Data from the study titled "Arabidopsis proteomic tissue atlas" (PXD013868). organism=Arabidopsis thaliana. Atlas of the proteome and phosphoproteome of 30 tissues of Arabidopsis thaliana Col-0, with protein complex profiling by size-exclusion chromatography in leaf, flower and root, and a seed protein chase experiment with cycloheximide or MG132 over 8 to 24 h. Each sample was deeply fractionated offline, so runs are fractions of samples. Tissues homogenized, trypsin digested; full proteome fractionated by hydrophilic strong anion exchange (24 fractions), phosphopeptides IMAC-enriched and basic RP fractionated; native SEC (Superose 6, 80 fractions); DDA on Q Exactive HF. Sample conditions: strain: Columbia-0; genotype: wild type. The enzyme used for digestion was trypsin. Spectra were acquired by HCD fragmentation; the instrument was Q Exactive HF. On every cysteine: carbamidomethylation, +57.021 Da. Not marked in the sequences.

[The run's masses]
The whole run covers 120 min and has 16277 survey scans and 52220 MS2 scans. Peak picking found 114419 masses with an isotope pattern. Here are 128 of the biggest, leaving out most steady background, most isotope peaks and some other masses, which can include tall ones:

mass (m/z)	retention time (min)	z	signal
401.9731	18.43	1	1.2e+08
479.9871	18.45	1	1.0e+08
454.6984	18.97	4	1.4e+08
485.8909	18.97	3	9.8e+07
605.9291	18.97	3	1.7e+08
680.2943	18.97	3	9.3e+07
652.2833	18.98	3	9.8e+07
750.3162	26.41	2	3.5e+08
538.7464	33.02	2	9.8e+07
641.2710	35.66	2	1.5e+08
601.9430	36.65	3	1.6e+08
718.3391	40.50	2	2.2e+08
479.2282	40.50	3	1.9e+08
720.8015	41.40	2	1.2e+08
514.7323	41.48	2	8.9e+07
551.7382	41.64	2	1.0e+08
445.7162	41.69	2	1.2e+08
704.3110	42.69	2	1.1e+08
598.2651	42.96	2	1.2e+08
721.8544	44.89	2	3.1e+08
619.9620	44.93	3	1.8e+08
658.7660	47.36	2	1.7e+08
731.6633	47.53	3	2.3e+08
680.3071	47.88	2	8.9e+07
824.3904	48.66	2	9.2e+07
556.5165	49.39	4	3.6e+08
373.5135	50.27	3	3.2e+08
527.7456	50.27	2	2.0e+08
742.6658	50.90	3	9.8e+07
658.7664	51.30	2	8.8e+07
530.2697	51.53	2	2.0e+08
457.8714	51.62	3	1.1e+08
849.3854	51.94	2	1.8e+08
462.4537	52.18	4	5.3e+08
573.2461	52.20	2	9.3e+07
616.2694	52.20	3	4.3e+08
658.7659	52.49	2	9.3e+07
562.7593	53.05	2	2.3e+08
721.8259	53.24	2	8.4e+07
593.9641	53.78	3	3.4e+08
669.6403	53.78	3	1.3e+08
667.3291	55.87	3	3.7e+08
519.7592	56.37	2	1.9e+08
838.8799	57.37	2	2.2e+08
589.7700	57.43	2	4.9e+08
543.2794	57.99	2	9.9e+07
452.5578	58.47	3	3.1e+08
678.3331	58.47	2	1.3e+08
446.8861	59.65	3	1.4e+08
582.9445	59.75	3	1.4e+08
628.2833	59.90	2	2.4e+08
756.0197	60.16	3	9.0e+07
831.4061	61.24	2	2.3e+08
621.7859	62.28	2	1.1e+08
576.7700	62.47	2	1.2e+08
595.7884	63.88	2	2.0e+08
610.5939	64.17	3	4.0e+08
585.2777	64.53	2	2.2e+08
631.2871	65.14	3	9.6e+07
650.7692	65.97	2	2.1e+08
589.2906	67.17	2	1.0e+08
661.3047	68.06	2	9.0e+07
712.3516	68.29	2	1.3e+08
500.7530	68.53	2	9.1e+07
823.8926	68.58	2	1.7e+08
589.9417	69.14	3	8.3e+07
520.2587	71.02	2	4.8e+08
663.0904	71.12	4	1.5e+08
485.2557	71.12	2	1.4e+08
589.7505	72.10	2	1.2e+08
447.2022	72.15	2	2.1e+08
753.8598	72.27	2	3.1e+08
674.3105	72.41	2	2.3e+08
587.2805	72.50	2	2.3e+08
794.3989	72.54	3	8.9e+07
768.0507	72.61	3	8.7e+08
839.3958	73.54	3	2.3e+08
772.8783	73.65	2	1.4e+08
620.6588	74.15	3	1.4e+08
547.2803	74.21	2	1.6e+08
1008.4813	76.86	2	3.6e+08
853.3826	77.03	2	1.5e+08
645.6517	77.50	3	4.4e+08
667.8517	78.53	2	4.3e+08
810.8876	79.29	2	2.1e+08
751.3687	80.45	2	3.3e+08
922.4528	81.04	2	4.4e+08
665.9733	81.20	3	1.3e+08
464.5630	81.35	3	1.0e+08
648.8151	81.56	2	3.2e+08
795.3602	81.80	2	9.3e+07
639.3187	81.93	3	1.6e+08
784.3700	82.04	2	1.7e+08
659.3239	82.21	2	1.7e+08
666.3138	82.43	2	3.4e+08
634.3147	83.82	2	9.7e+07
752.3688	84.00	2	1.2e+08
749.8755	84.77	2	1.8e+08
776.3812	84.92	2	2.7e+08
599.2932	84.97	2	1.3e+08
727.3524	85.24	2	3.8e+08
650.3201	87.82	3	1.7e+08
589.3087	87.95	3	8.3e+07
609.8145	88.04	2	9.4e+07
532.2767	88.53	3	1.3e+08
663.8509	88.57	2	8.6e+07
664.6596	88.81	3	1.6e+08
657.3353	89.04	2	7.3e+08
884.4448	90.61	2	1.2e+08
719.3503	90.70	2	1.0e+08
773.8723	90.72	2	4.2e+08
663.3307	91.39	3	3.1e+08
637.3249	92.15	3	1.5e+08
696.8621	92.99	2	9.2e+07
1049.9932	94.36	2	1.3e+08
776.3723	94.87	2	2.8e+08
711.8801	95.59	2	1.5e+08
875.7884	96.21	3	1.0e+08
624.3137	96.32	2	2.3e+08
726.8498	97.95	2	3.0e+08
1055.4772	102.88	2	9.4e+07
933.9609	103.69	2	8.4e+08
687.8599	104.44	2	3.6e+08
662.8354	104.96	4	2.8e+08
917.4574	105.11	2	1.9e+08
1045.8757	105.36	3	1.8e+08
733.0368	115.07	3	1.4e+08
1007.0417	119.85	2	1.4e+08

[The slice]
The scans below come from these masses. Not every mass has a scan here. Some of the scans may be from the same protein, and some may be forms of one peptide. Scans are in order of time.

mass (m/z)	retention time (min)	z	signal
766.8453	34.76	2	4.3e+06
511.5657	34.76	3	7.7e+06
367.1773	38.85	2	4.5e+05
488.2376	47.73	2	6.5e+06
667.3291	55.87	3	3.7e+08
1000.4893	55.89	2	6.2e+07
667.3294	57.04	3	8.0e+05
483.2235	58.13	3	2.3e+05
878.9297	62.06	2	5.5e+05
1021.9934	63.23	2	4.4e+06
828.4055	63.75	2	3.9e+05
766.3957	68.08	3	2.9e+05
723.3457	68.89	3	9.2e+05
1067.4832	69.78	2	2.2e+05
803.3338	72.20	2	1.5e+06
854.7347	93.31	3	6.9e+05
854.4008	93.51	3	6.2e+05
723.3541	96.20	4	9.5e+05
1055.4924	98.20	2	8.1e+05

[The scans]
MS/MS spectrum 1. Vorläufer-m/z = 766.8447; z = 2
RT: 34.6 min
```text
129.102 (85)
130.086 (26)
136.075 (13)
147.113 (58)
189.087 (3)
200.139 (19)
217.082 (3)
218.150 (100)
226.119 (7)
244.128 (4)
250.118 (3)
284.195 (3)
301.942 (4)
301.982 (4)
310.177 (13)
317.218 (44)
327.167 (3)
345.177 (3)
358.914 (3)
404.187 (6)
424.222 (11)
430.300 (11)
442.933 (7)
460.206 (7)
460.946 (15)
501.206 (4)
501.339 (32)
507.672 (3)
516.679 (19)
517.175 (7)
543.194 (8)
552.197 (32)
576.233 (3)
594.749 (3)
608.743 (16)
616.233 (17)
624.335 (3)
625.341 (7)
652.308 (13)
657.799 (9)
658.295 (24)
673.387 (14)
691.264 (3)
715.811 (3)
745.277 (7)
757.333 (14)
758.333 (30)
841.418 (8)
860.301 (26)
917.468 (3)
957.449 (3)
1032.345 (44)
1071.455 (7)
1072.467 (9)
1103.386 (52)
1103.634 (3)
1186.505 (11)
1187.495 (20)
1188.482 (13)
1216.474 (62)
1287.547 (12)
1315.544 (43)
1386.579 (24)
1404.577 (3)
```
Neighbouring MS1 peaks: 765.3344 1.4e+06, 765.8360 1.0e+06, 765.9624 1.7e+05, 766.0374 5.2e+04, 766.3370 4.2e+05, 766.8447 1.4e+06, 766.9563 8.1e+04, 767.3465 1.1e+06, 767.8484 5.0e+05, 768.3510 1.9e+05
Top candidate: NDRDDEDGDALVAK (99%)
Fragment annotation: y1 (147.113), y2 (218.150), y3 (317.218), y4 (430.300), y5 (501.339), y7 (673.387), y9 (917.468), y12++ (652.308), b4 (501.206), b5 (616.233), b6 (745.277), b7 (860.301), b9 (1032.345), b9++ (516.679), b10 (1103.386), b10++ (552.197), b11 (1216.474), b11++ (608.743), b12 (1315.544), b13 (1386.579), y1-H2O (129.102), y1-NH3 (130.086), y2-H2O (200.139), b9-H2O++ (507.672), b10-H2O++ (543.194), a11 (1188.482), a12 (1287.547), p-NH3++ (758.333), int. ALV (284.195)
Probably mixed in: TDKDDDTDSLNYK/2 at m/z 765.34, with b2 (217.082), y2 (310.177), b3 (345.177), y3 (424.222), b4 (460.206), y5 (624.335)

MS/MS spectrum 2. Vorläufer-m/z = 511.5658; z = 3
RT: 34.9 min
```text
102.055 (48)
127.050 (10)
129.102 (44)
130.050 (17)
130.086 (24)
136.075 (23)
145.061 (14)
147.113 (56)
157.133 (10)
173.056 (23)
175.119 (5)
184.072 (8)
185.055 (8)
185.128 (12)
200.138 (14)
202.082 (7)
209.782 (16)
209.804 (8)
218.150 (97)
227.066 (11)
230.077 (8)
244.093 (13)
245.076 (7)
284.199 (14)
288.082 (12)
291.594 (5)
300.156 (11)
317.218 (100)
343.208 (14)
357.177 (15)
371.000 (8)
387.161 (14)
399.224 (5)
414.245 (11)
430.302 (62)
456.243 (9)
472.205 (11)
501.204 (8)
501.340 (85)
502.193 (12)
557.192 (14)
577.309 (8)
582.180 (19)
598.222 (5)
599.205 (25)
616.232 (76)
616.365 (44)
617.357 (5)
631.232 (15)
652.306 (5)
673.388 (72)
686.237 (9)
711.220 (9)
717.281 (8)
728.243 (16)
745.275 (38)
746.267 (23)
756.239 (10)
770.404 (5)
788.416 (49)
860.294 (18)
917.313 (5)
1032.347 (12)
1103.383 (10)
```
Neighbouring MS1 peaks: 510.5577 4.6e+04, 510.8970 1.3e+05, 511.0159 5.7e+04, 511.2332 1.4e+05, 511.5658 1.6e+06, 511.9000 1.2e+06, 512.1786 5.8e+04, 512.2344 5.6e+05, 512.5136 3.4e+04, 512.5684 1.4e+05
Same neutral mass as scan 1, at another charge and at about the same time. Shared peaks include scan 1's b10, y1, y2, y3, y4, y5, y7 and y12++.
Top candidate: NDRDDEDGDALVAK (99%)
Fragment annotation: y1 (147.113), y2 (218.150), y3 (317.218), y4 (430.302), y5 (501.340), y6 (616.365), y7 (673.388), y8 (788.416), y12++ (652.306), b2 (230.077), b4 (501.204), b5 (616.232), b6 (745.275), b7 (860.294), b9 (1032.347), b10 (1103.383), y1-H2O (129.102), y1-NH3 (130.086), y2-H2O (200.138), y8-H2O (770.404), b5-H2O (598.222), b5-NH3 (599.205), b6-NH3 (728.243), a2 (202.082), a6 (717.281), int. DG-CO (145.061), int. AL-CO (157.133), int. DG (173.056), int. AL (185.128), int. DE-H2O (227.066), int. GDA (244.093), int. DE (245.076), int. ALV (284.199), int. DGD (288.082), int. DAL (300.156), int. GDAL (357.177), int. DRD (387.161), int. DALV (399.224), int. DRDD (502.193), imm(E) (102.055)

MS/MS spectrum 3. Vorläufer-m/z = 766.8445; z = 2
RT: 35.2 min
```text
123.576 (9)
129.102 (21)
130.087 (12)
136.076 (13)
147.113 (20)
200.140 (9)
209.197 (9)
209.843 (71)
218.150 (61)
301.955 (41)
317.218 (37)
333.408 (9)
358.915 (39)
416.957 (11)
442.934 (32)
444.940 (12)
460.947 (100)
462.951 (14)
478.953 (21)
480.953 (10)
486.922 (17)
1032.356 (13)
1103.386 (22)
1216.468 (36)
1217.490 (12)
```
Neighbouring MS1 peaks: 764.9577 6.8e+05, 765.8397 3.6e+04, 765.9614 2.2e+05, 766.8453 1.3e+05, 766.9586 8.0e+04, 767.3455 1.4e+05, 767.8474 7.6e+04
Same precursor as scan 1. Shared peaks include scan 1's b9, b10, b11, y1, y2 and y3.
Top candidate: NDRDDEDGDALVAK (90%)
Fragment annotation: y1 (147.113), y2 (218.150), y3 (317.218), b9 (1032.356), b10 (1103.386), b11 (1216.468), y1-H2O (129.102), y1-NH3 (130.087), y2-H2O (200.140)

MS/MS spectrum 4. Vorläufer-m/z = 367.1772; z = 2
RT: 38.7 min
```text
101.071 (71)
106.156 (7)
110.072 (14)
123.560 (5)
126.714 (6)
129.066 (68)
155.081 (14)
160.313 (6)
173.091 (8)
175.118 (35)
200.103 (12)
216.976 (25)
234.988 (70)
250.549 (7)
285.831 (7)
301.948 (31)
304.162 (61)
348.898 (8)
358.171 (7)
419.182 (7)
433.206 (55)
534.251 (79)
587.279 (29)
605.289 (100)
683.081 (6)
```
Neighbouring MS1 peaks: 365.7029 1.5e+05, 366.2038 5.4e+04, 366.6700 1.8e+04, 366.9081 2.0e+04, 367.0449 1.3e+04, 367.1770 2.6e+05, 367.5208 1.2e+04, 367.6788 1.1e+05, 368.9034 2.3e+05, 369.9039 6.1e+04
Top candidate: GAATEER (99%)
Fragment annotation: y1 (175.118), y2 (304.162), y3 (433.206), y4 (534.251), y5 (605.289), b2 (129.066), b3 (200.103), y5-H2O (587.279), a2 (101.071), p-H2O++ (358.171), int. AT-H2O (155.081), int. AT (173.091)

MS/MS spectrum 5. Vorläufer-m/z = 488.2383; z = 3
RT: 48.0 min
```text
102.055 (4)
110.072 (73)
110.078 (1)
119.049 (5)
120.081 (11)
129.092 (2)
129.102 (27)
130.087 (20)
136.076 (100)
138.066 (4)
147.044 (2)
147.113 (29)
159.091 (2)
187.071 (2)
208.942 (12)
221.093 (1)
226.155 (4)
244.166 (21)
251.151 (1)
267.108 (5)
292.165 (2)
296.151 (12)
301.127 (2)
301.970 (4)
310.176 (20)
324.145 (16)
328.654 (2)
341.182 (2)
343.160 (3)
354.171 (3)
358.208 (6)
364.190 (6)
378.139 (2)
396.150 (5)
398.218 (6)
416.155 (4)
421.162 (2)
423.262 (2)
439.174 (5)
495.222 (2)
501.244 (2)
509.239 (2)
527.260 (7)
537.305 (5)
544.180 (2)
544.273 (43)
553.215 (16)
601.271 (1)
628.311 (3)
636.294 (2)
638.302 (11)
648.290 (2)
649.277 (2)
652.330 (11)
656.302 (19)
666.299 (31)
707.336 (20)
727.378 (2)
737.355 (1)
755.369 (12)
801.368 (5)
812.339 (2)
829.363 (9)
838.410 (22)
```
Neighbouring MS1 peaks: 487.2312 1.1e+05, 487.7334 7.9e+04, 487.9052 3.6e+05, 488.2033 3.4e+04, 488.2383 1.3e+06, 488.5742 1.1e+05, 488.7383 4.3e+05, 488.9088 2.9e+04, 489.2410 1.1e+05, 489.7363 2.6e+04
Top candidate: FLHEEVYGENPK via the M+1 peak (99%)
Fragment annotation: y1 (147.113), y2 (244.166), y3 (358.208), y5 (544.273), y6 (707.336), y6++ (354.171), y10++ (601.271), b3 (398.218), b4 (527.260), b5 (656.302), b5++ (328.654), b6 (755.369), y1-H2O (129.102), y1-NH3 (130.087), y2-H2O (226.155), y3-NH3 (341.182), b6-H2O (737.355), a5 (628.311), a6 (727.378), int. GE (187.071), int. YG (221.093), int. LH (251.151), int. HE (267.108), int. HEE-H2O (378.139), int. HEE (396.150), int. HEEV (495.222), imm(E) (102.055), imm(H) (110.072), imm(F) (120.081), imm(Y) (136.076)

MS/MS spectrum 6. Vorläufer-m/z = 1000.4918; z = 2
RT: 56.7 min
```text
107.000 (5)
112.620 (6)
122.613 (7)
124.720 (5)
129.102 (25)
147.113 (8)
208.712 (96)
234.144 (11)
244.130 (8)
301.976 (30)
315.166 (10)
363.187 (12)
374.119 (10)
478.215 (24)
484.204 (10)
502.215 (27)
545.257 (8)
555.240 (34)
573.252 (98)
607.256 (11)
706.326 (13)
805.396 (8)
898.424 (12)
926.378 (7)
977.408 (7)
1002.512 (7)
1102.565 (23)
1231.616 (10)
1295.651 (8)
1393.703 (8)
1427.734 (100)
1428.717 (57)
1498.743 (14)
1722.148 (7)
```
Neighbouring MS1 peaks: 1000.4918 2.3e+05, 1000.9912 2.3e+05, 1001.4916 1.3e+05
Top candidate: KDEEAPVETPVVVEDESK (99%)
Fragment annotation: y1 (147.113), y2 (234.144), y3 (363.187), y4 (478.215), y5 (607.256), y6 (706.326), y7 (805.396), y10 (1102.565), y11 (1231.616), y13 (1427.734), b2 (244.130), b4 (502.215), b5 (573.252), b8 (898.424), y1-H2O (129.102), b4-H2O (484.204), b5-H2O (555.240), a5 (545.257), int. DEE (374.119)

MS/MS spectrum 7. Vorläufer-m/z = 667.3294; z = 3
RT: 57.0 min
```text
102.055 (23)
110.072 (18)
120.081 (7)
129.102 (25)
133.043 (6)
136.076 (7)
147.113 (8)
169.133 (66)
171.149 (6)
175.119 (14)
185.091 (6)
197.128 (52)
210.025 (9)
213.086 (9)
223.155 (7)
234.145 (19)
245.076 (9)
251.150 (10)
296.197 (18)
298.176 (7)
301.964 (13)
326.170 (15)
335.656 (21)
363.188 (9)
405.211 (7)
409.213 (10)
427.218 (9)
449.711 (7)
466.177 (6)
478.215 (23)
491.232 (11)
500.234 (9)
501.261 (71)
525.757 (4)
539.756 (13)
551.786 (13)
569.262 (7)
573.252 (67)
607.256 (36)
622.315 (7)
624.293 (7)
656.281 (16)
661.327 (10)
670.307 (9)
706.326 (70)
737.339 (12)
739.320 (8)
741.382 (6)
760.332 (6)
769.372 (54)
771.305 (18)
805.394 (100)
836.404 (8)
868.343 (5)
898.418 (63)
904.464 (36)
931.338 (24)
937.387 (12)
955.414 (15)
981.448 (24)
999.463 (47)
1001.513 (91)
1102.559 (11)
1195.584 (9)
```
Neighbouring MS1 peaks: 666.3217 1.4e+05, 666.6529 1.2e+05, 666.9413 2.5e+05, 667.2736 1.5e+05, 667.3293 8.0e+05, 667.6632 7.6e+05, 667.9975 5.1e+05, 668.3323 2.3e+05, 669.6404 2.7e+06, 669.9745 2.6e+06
Same neutral mass as scan 6, at another charge and at about the same time. Recurring here: that scan's y1, y2, y3, y4, y5, y6, y7 and y10.
Top candidate: KDEEAPVETPVVVEDESK (99%)
Fragment annotation: y1 (147.113), y2 (234.145), y3 (363.188), y4 (478.215), y5 (607.256), y6 (706.326), y7 (805.394), y8 (904.464), y9 (1001.513), y9++ (501.261), y10 (1102.559), y10++ (551.786), b5 (573.252), b6 (670.307), b6++ (335.656), b7 (769.372), b8 (898.418), b8++ (449.711), b9 (999.463), b9++ (500.234), b11 (1195.584), y1-H2O (129.102), b9-H2O (981.448), b9-H2O++ (491.232), b10-H2O++ (539.756), a7 (741.382), p-H2O+++ (661.327), int. PV-CO (169.133), int. PV (197.128), int. DE (245.076), int. PVV (296.197), int. TPV (298.176), int. PVE (326.170), int. PVET (427.218), imm(E) (102.055)

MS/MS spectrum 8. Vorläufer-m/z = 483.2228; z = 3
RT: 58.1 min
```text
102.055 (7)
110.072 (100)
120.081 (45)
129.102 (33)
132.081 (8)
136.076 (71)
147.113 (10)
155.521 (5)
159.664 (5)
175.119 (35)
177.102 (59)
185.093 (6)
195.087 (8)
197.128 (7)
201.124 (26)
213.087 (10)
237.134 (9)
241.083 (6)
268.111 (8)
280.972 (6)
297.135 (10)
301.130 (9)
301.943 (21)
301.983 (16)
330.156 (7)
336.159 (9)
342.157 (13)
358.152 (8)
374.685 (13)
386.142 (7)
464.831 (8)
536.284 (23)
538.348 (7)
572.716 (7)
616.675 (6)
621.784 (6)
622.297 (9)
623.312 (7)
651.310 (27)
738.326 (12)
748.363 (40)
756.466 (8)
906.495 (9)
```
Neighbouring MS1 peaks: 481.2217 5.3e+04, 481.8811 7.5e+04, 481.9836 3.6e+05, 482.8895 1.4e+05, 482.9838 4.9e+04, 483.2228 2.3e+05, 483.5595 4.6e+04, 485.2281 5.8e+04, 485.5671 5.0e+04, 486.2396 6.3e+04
Top candidate: no confident match

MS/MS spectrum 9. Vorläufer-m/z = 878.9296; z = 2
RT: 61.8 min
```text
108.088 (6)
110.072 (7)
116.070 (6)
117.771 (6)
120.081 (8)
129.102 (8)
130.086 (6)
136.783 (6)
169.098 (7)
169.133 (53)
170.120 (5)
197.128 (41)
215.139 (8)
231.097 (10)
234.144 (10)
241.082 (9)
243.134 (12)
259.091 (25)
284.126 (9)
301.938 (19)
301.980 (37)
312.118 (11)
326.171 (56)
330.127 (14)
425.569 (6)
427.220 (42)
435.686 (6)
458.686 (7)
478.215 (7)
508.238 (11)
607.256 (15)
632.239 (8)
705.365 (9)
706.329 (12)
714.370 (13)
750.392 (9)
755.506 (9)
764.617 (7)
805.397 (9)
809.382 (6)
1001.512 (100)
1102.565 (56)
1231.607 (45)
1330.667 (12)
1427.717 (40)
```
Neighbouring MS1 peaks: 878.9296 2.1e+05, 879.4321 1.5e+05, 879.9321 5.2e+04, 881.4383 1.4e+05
Compared with scan 7, this peptide measures about 243.12 Da lighter. The peaks in common include scan 7's y2, y4, y5, y6, y7, y9 and y10. Shifted by that mass: that scan's b5 to 330.127 (b3 here).
Top candidate: EEAPVETPVVVEDESK (99%)
Fragment annotation: y2 (234.144), y4 (478.215), y5 (607.256), y6 (706.329), y7 (805.397), y9 (1001.512), y10 (1102.565), y11 (1231.607), y12 (1330.667), y13 (1427.717), y13++ (714.370), b2 (259.091), b3 (330.127), y1-H2O (129.102), y1-NH3 (130.086), y13-H2O++ (705.365), b2-H2O (241.082), b3-H2O (312.118), b5-H2O (508.238), a2 (231.097), int. AP (169.098), int. PV-CO (169.133), int. PV (197.128), int. PVE (326.171), int. PVET (427.220)

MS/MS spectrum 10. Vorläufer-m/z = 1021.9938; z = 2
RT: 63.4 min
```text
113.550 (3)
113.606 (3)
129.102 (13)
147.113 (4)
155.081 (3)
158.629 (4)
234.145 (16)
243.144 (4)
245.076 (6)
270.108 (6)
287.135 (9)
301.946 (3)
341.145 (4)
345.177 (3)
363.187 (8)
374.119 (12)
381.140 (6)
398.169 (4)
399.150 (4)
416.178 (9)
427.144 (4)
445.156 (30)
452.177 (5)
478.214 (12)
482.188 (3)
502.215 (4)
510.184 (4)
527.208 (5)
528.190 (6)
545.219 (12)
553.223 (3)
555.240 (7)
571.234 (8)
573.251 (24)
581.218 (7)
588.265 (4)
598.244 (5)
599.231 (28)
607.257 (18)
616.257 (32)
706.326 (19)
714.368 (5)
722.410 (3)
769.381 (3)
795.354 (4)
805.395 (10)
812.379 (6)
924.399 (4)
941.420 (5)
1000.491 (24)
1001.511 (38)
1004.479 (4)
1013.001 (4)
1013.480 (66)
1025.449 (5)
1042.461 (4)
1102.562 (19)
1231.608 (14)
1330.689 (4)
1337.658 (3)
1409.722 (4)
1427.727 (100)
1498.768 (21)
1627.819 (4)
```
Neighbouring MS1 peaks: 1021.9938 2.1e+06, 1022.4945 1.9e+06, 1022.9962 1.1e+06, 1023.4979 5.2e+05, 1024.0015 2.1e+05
Compared with scan 6, this peptide measures about 43.00 Da heavier. Recurring here: that scan's y3, y4, y5, y6, y7, y10, y11 and y13. Moved by the same mass: that scan's b2 to 287.135, b4 to 545.219, b5 to 616.257, b8 to 941.420.
Top candidate: (+43.01)-KDEEAPVETPVVVEDESK (90%)
Fragment annotation: y1 (147.113), y2 (234.145), y3 (363.187), y4 (478.214), y5 (607.257), y6 (706.326), y7 (805.395), y9 (1001.511), y10 (1102.562), y11 (1231.608), y13 (1427.727), y13++ (714.368), y14 (1498.768), y15 (1627.819), b2 (287.135), b3 (416.178), b4 (545.219), b5 (616.257), b7 (812.379), b8 (941.420), b9 (1042.461), b12 (1337.658), y1-H2O (129.102), y3-H2O (345.177), y13-H2O (1409.722), b2-NH3 (270.108), b3-H2O (398.169), b3-NH3 (399.150), b4-H2O (527.208), b4-NH3 (528.190), b5-H2O (598.244), b5-NH3 (599.231), b7-NH3 (795.354), b8-NH3 (924.399), b9-NH3 (1025.449), a5 (588.265), p-NH3++ (1013.480), int. DE (245.076), int. DEE (374.119), int. DEEA (445.156)

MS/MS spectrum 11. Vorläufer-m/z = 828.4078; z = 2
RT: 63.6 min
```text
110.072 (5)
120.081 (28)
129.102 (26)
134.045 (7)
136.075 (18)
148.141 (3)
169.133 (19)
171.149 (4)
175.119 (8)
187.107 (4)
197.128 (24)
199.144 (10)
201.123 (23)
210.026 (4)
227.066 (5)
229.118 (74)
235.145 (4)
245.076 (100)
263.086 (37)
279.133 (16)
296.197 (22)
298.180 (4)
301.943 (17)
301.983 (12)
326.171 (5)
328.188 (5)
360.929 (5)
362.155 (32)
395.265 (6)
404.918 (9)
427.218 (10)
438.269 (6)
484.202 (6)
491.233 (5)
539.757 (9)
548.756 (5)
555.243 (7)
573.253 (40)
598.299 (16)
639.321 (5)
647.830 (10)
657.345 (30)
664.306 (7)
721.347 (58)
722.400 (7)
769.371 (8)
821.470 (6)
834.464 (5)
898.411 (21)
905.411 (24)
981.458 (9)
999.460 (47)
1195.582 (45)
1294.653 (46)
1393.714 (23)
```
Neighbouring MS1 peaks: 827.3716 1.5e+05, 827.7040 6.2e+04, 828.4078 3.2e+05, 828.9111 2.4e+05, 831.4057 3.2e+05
Compared with scan 7, the neutral mass is about 344.17 Da lighter. Shared peaks include that scan's b5, b7, b8, b9 and b11. Shifted by that mass: scan 7's y4 to 134.045 (y1 here), y5 to 263.086 (y2 here), y6 to 362.155 (y3 here), y9 to 657.345 (y6 here).
Top candidate: KDEEAPVETPVVVED (99%)
Fragment annotation: y1 (134.045), y2 (263.086), y3 (362.155), y6 (657.345), b5 (573.253), b7 (769.371), b8 (898.411), b9 (999.460), b10++ (548.756), b11 (1195.582), b11++ (598.299), b12 (1294.653), b12++ (647.830), b13 (1393.714), y2-H2O (245.076), b4-H2O (484.202), b5-H2O (555.243), b9-H2O (981.458), b9-H2O++ (491.233), b10-H2O++ (539.757), b12-NH3++ (639.321), int. PV-CO (169.133), int. VV-CO (171.149), int. PV (197.128), int. VV (199.144), int. VE-CO (201.123), int. VE (229.118), int. PVV (296.197), int. PVE (326.171), int. VVE (328.188), int. PVVV (395.265), int. PVET (427.218)

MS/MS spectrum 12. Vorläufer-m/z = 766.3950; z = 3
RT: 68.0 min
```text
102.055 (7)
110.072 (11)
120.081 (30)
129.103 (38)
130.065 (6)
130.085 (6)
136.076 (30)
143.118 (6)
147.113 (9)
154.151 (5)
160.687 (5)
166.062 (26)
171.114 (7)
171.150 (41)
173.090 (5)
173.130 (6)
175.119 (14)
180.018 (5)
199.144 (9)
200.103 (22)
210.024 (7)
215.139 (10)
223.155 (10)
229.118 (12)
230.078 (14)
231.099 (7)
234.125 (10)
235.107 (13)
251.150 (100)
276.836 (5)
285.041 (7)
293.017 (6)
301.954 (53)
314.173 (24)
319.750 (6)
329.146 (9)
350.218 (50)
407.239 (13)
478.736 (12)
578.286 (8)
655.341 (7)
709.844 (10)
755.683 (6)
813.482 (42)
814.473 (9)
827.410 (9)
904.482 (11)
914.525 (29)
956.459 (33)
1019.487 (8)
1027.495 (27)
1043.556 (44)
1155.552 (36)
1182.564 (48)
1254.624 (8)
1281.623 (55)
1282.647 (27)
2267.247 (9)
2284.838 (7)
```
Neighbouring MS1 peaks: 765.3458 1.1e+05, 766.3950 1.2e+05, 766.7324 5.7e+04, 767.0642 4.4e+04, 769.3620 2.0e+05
Top candidate: KPIEETEEAQVETPEVVEIK (90%)
Fragment annotation: y1 (147.113), y7 (813.482), y7++ (407.239), y8 (914.525), y9 (1043.556), b7 (827.410), b8 (956.459), b8++ (478.736), b9 (1027.495), b10 (1155.552), b10++ (578.286), b11 (1254.624), b18++ (1019.487), y1-H2O (129.103), y1-NH3 (130.085), int. EAQ (329.146), imm(E) (102.055)

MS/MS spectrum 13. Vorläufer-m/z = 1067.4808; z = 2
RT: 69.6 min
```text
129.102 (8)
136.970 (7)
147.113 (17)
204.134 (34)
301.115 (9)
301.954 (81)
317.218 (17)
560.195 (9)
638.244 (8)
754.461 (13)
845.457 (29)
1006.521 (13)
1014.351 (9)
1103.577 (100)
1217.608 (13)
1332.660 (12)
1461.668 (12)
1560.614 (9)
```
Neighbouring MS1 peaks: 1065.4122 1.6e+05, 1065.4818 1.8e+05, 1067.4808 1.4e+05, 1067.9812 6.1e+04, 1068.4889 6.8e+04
Top candidate: TDNDNLEDNPPGTSEAFLGK (90%)
Fragment annotation: y1 (147.113), y2 (204.134), y3 (317.218), y10 (1006.521), y11 (1103.577), y12 (1217.608), b5 (560.195), y1-H2O (129.102)

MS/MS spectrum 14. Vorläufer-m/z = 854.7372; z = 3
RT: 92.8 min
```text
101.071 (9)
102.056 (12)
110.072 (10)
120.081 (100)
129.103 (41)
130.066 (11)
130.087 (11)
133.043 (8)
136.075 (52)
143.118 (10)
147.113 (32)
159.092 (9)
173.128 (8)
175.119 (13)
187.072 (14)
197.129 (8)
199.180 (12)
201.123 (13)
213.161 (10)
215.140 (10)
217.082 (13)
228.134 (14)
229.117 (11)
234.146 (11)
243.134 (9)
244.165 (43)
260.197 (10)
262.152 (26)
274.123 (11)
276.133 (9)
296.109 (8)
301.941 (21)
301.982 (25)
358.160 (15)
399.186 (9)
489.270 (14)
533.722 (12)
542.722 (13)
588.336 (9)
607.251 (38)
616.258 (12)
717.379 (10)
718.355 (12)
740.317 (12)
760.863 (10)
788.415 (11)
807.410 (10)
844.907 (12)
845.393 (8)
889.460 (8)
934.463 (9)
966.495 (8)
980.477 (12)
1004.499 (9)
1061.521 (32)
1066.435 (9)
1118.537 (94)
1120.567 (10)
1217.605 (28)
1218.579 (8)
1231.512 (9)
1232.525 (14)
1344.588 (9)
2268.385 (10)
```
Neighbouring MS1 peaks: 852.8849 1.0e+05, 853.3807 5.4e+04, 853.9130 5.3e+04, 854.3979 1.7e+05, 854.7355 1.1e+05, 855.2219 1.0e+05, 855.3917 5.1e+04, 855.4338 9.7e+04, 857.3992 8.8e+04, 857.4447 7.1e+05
Top candidate: CYDKGPFDTFLVGGDTAEVNDIK via the M+1 peak (99%)
Fragment annotation: y1 (147.113), y2 (260.197), y4 (489.270), y5 (588.336), y6 (717.379), y7 (788.415), y8 (889.460), y9 (1004.499), y10 (1061.521), y11 (1118.537), y12 (1217.605), b9++ (542.722), b10 (1231.512), b10++ (616.258), b11 (1344.588), y1-H2O (129.103), y1-NH3 (130.087), b9-H2O (1066.435), b9-H2O++ (533.722), b10-H2O++ (607.251), a1 (133.043), a2 (296.109), int. EV-CO (201.123), int. LV (213.161), int. DT (217.082), int. EV (229.117), imm(E) (102.056), imm(F) (120.081), imm(Y) (136.075), b10 M+1 (1232.525)

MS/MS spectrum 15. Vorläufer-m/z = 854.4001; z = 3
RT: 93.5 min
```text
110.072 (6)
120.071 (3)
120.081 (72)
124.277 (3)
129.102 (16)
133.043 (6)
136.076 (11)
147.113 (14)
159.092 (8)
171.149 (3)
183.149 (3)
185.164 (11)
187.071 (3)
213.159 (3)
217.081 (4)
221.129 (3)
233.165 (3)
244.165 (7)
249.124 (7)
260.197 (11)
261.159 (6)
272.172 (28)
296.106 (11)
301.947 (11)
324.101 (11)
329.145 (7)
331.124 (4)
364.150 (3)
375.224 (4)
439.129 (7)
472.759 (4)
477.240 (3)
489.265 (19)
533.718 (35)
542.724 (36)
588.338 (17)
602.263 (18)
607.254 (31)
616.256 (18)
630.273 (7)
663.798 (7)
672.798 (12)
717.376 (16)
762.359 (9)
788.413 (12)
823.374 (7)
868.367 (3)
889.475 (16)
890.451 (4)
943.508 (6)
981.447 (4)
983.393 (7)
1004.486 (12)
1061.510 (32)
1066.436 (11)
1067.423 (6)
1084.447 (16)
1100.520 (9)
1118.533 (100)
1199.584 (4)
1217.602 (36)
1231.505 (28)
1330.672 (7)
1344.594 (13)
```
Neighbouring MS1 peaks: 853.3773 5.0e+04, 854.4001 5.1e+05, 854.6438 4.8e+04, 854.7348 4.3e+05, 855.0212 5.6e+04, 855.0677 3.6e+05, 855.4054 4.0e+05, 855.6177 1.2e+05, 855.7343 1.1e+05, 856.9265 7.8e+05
Top candidate: CYDKGPFDTFLVGGDTAEVNDIK (99%)
Fragment annotation: y1 (147.113), y2 (260.197), y3 (375.224), y4 (489.265), y5 (588.338), y6 (717.376), y7 (788.413), y9 (1004.486), y10 (1061.510), y11 (1118.533), y12 (1217.602), y13 (1330.672), b2 (324.101), b3 (439.129), b7 (868.367), b8 (983.393), b9 (1084.447), b9++ (542.724), b10 (1231.505), b10++ (616.256), b11 (1344.594), b11++ (672.798), y1-H2O (129.102), y11-H2O (1100.520), y12-H2O (1199.584), b9-H2O (1066.436), b9-NH3 (1067.423), b9-H2O++ (533.718), b10-H2O++ (607.254), b11-H2O++ (663.798), a1 (133.043), a2 (296.106), int. LV-CO (185.164), int. LV (213.159), int. DT (217.081), int. TF-CO (221.129), int. FL-CO (233.165), int. TF (249.124), int. FL (261.159), int. VND (329.145), int. GGDT (331.124), int. FDT (364.150), imm(F) (120.081), imm(Y) (136.076)

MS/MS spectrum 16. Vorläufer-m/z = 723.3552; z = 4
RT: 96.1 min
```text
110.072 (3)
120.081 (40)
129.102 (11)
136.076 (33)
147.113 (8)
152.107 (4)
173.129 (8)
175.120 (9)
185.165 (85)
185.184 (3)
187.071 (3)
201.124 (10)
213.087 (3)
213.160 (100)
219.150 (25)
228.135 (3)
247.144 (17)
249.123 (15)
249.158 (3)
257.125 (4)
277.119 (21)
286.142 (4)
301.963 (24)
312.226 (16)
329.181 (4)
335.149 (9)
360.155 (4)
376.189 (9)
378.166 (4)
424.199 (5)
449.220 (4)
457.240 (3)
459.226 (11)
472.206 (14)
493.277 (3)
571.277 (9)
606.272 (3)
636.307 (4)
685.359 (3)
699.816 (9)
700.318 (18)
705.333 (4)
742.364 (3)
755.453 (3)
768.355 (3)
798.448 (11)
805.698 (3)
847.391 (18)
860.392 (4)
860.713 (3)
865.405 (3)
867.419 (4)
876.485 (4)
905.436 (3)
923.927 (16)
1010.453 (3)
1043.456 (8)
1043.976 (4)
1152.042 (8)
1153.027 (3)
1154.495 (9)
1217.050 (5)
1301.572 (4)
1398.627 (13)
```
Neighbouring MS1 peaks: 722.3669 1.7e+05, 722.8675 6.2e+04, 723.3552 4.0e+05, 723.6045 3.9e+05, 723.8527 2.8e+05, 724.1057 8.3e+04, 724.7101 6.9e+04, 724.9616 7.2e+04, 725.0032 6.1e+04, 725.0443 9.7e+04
Top candidate: VLVFETVQQPHDVPFGSYFEVHCR (99%)
Fragment annotation: y1 (175.120), y2 (335.149), y3 (472.206), y4 (571.277), y4++ (286.142), y5 (700.318), y6 (847.391), y6++ (424.199), y7 (1010.453), y9 (1154.495), y10 (1301.572), y11 (1398.627), y11++ (699.816), y15++ (923.927), y19++ (1152.042), y19+++ (768.355), y21+++ (860.392), b2 (213.160), b3 (312.226), y17-NH3++ (1043.456), a2 (185.165), int. TV-CO (173.129), int. TV (201.124), int. VF-CO (219.150), int. VQ (228.135), int. VF (247.144), int. FE-CO (249.123), int. QQ (257.125), int. FE (277.119), int. TVQ (329.181), int. FET-H2O (360.155), int. VFE (376.189), int. FET (378.166), int. TVQQ (457.240), int. DVPF (459.226), imm(H) (110.072), imm(F) (120.081), imm(Y) (136.076)

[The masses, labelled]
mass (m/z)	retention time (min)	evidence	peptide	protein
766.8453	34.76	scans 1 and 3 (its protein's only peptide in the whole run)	NDRDDEDGDALVAK	MGL (rests on one peptide)
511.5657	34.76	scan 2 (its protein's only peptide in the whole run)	NDRDDEDGDALVAK	MGL (rests on one peptide)
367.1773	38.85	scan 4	GAATEER	Uncharacterized protein (A0A5S9XP14)
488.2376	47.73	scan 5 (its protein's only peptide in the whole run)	FLHEEVYGENPK via the M+1 peak	At3g54460 (rests on one peptide)
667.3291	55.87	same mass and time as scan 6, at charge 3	KDEEAPVETPVVVEDESK	CCaP1
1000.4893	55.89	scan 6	KDEEAPVETPVVVEDESK	CCaP1
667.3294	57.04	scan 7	KDEEAPVETPVVVEDESK	CCaP1
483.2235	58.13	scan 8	not assigned	-
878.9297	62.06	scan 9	EEAPVETPVVVEDESK	CCaP1
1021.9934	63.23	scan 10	(+43.01)-KDEEAPVETPVVVEDESK	CCaP1
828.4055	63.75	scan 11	KDEEAPVETPVVVED	CCaP1
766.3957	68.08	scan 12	KPIEETEEAQVETPEVVEIK	CCaP1
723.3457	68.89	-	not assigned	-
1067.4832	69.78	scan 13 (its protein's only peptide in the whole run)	TDNDNLEDNPPGTSEAFLGK	At3g54460 (rests on one peptide)
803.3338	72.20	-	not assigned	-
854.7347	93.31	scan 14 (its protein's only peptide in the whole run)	CYDKGPFDTFLVGGDTAEVNDIK via the M+1 peak	APRF1 (rests on one peptide)
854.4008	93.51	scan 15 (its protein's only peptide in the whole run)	CYDKGPFDTFLVGGDTAEVNDIK	APRF1 (rests on one peptide)
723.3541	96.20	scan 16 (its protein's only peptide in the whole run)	VLVFETVQQPHDVPFGSYFEVHCR	BAGP1 (rests on one peptide)
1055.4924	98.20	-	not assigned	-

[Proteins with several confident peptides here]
- Scans 5 and 13: 2 peptides of F-box protein At3g54460 (At3g54460, Q9M1I1). These scans cover residues 885-896 and 1160-1179 of its 1378 residues.
- Scans 6, 7, 9, 10, 11 and 12: 4 peptides of Cytosolic calcium-binding protein 1 (CCaP1, Q9SXE9). These scans cover residues 62-99 of its 152 residues.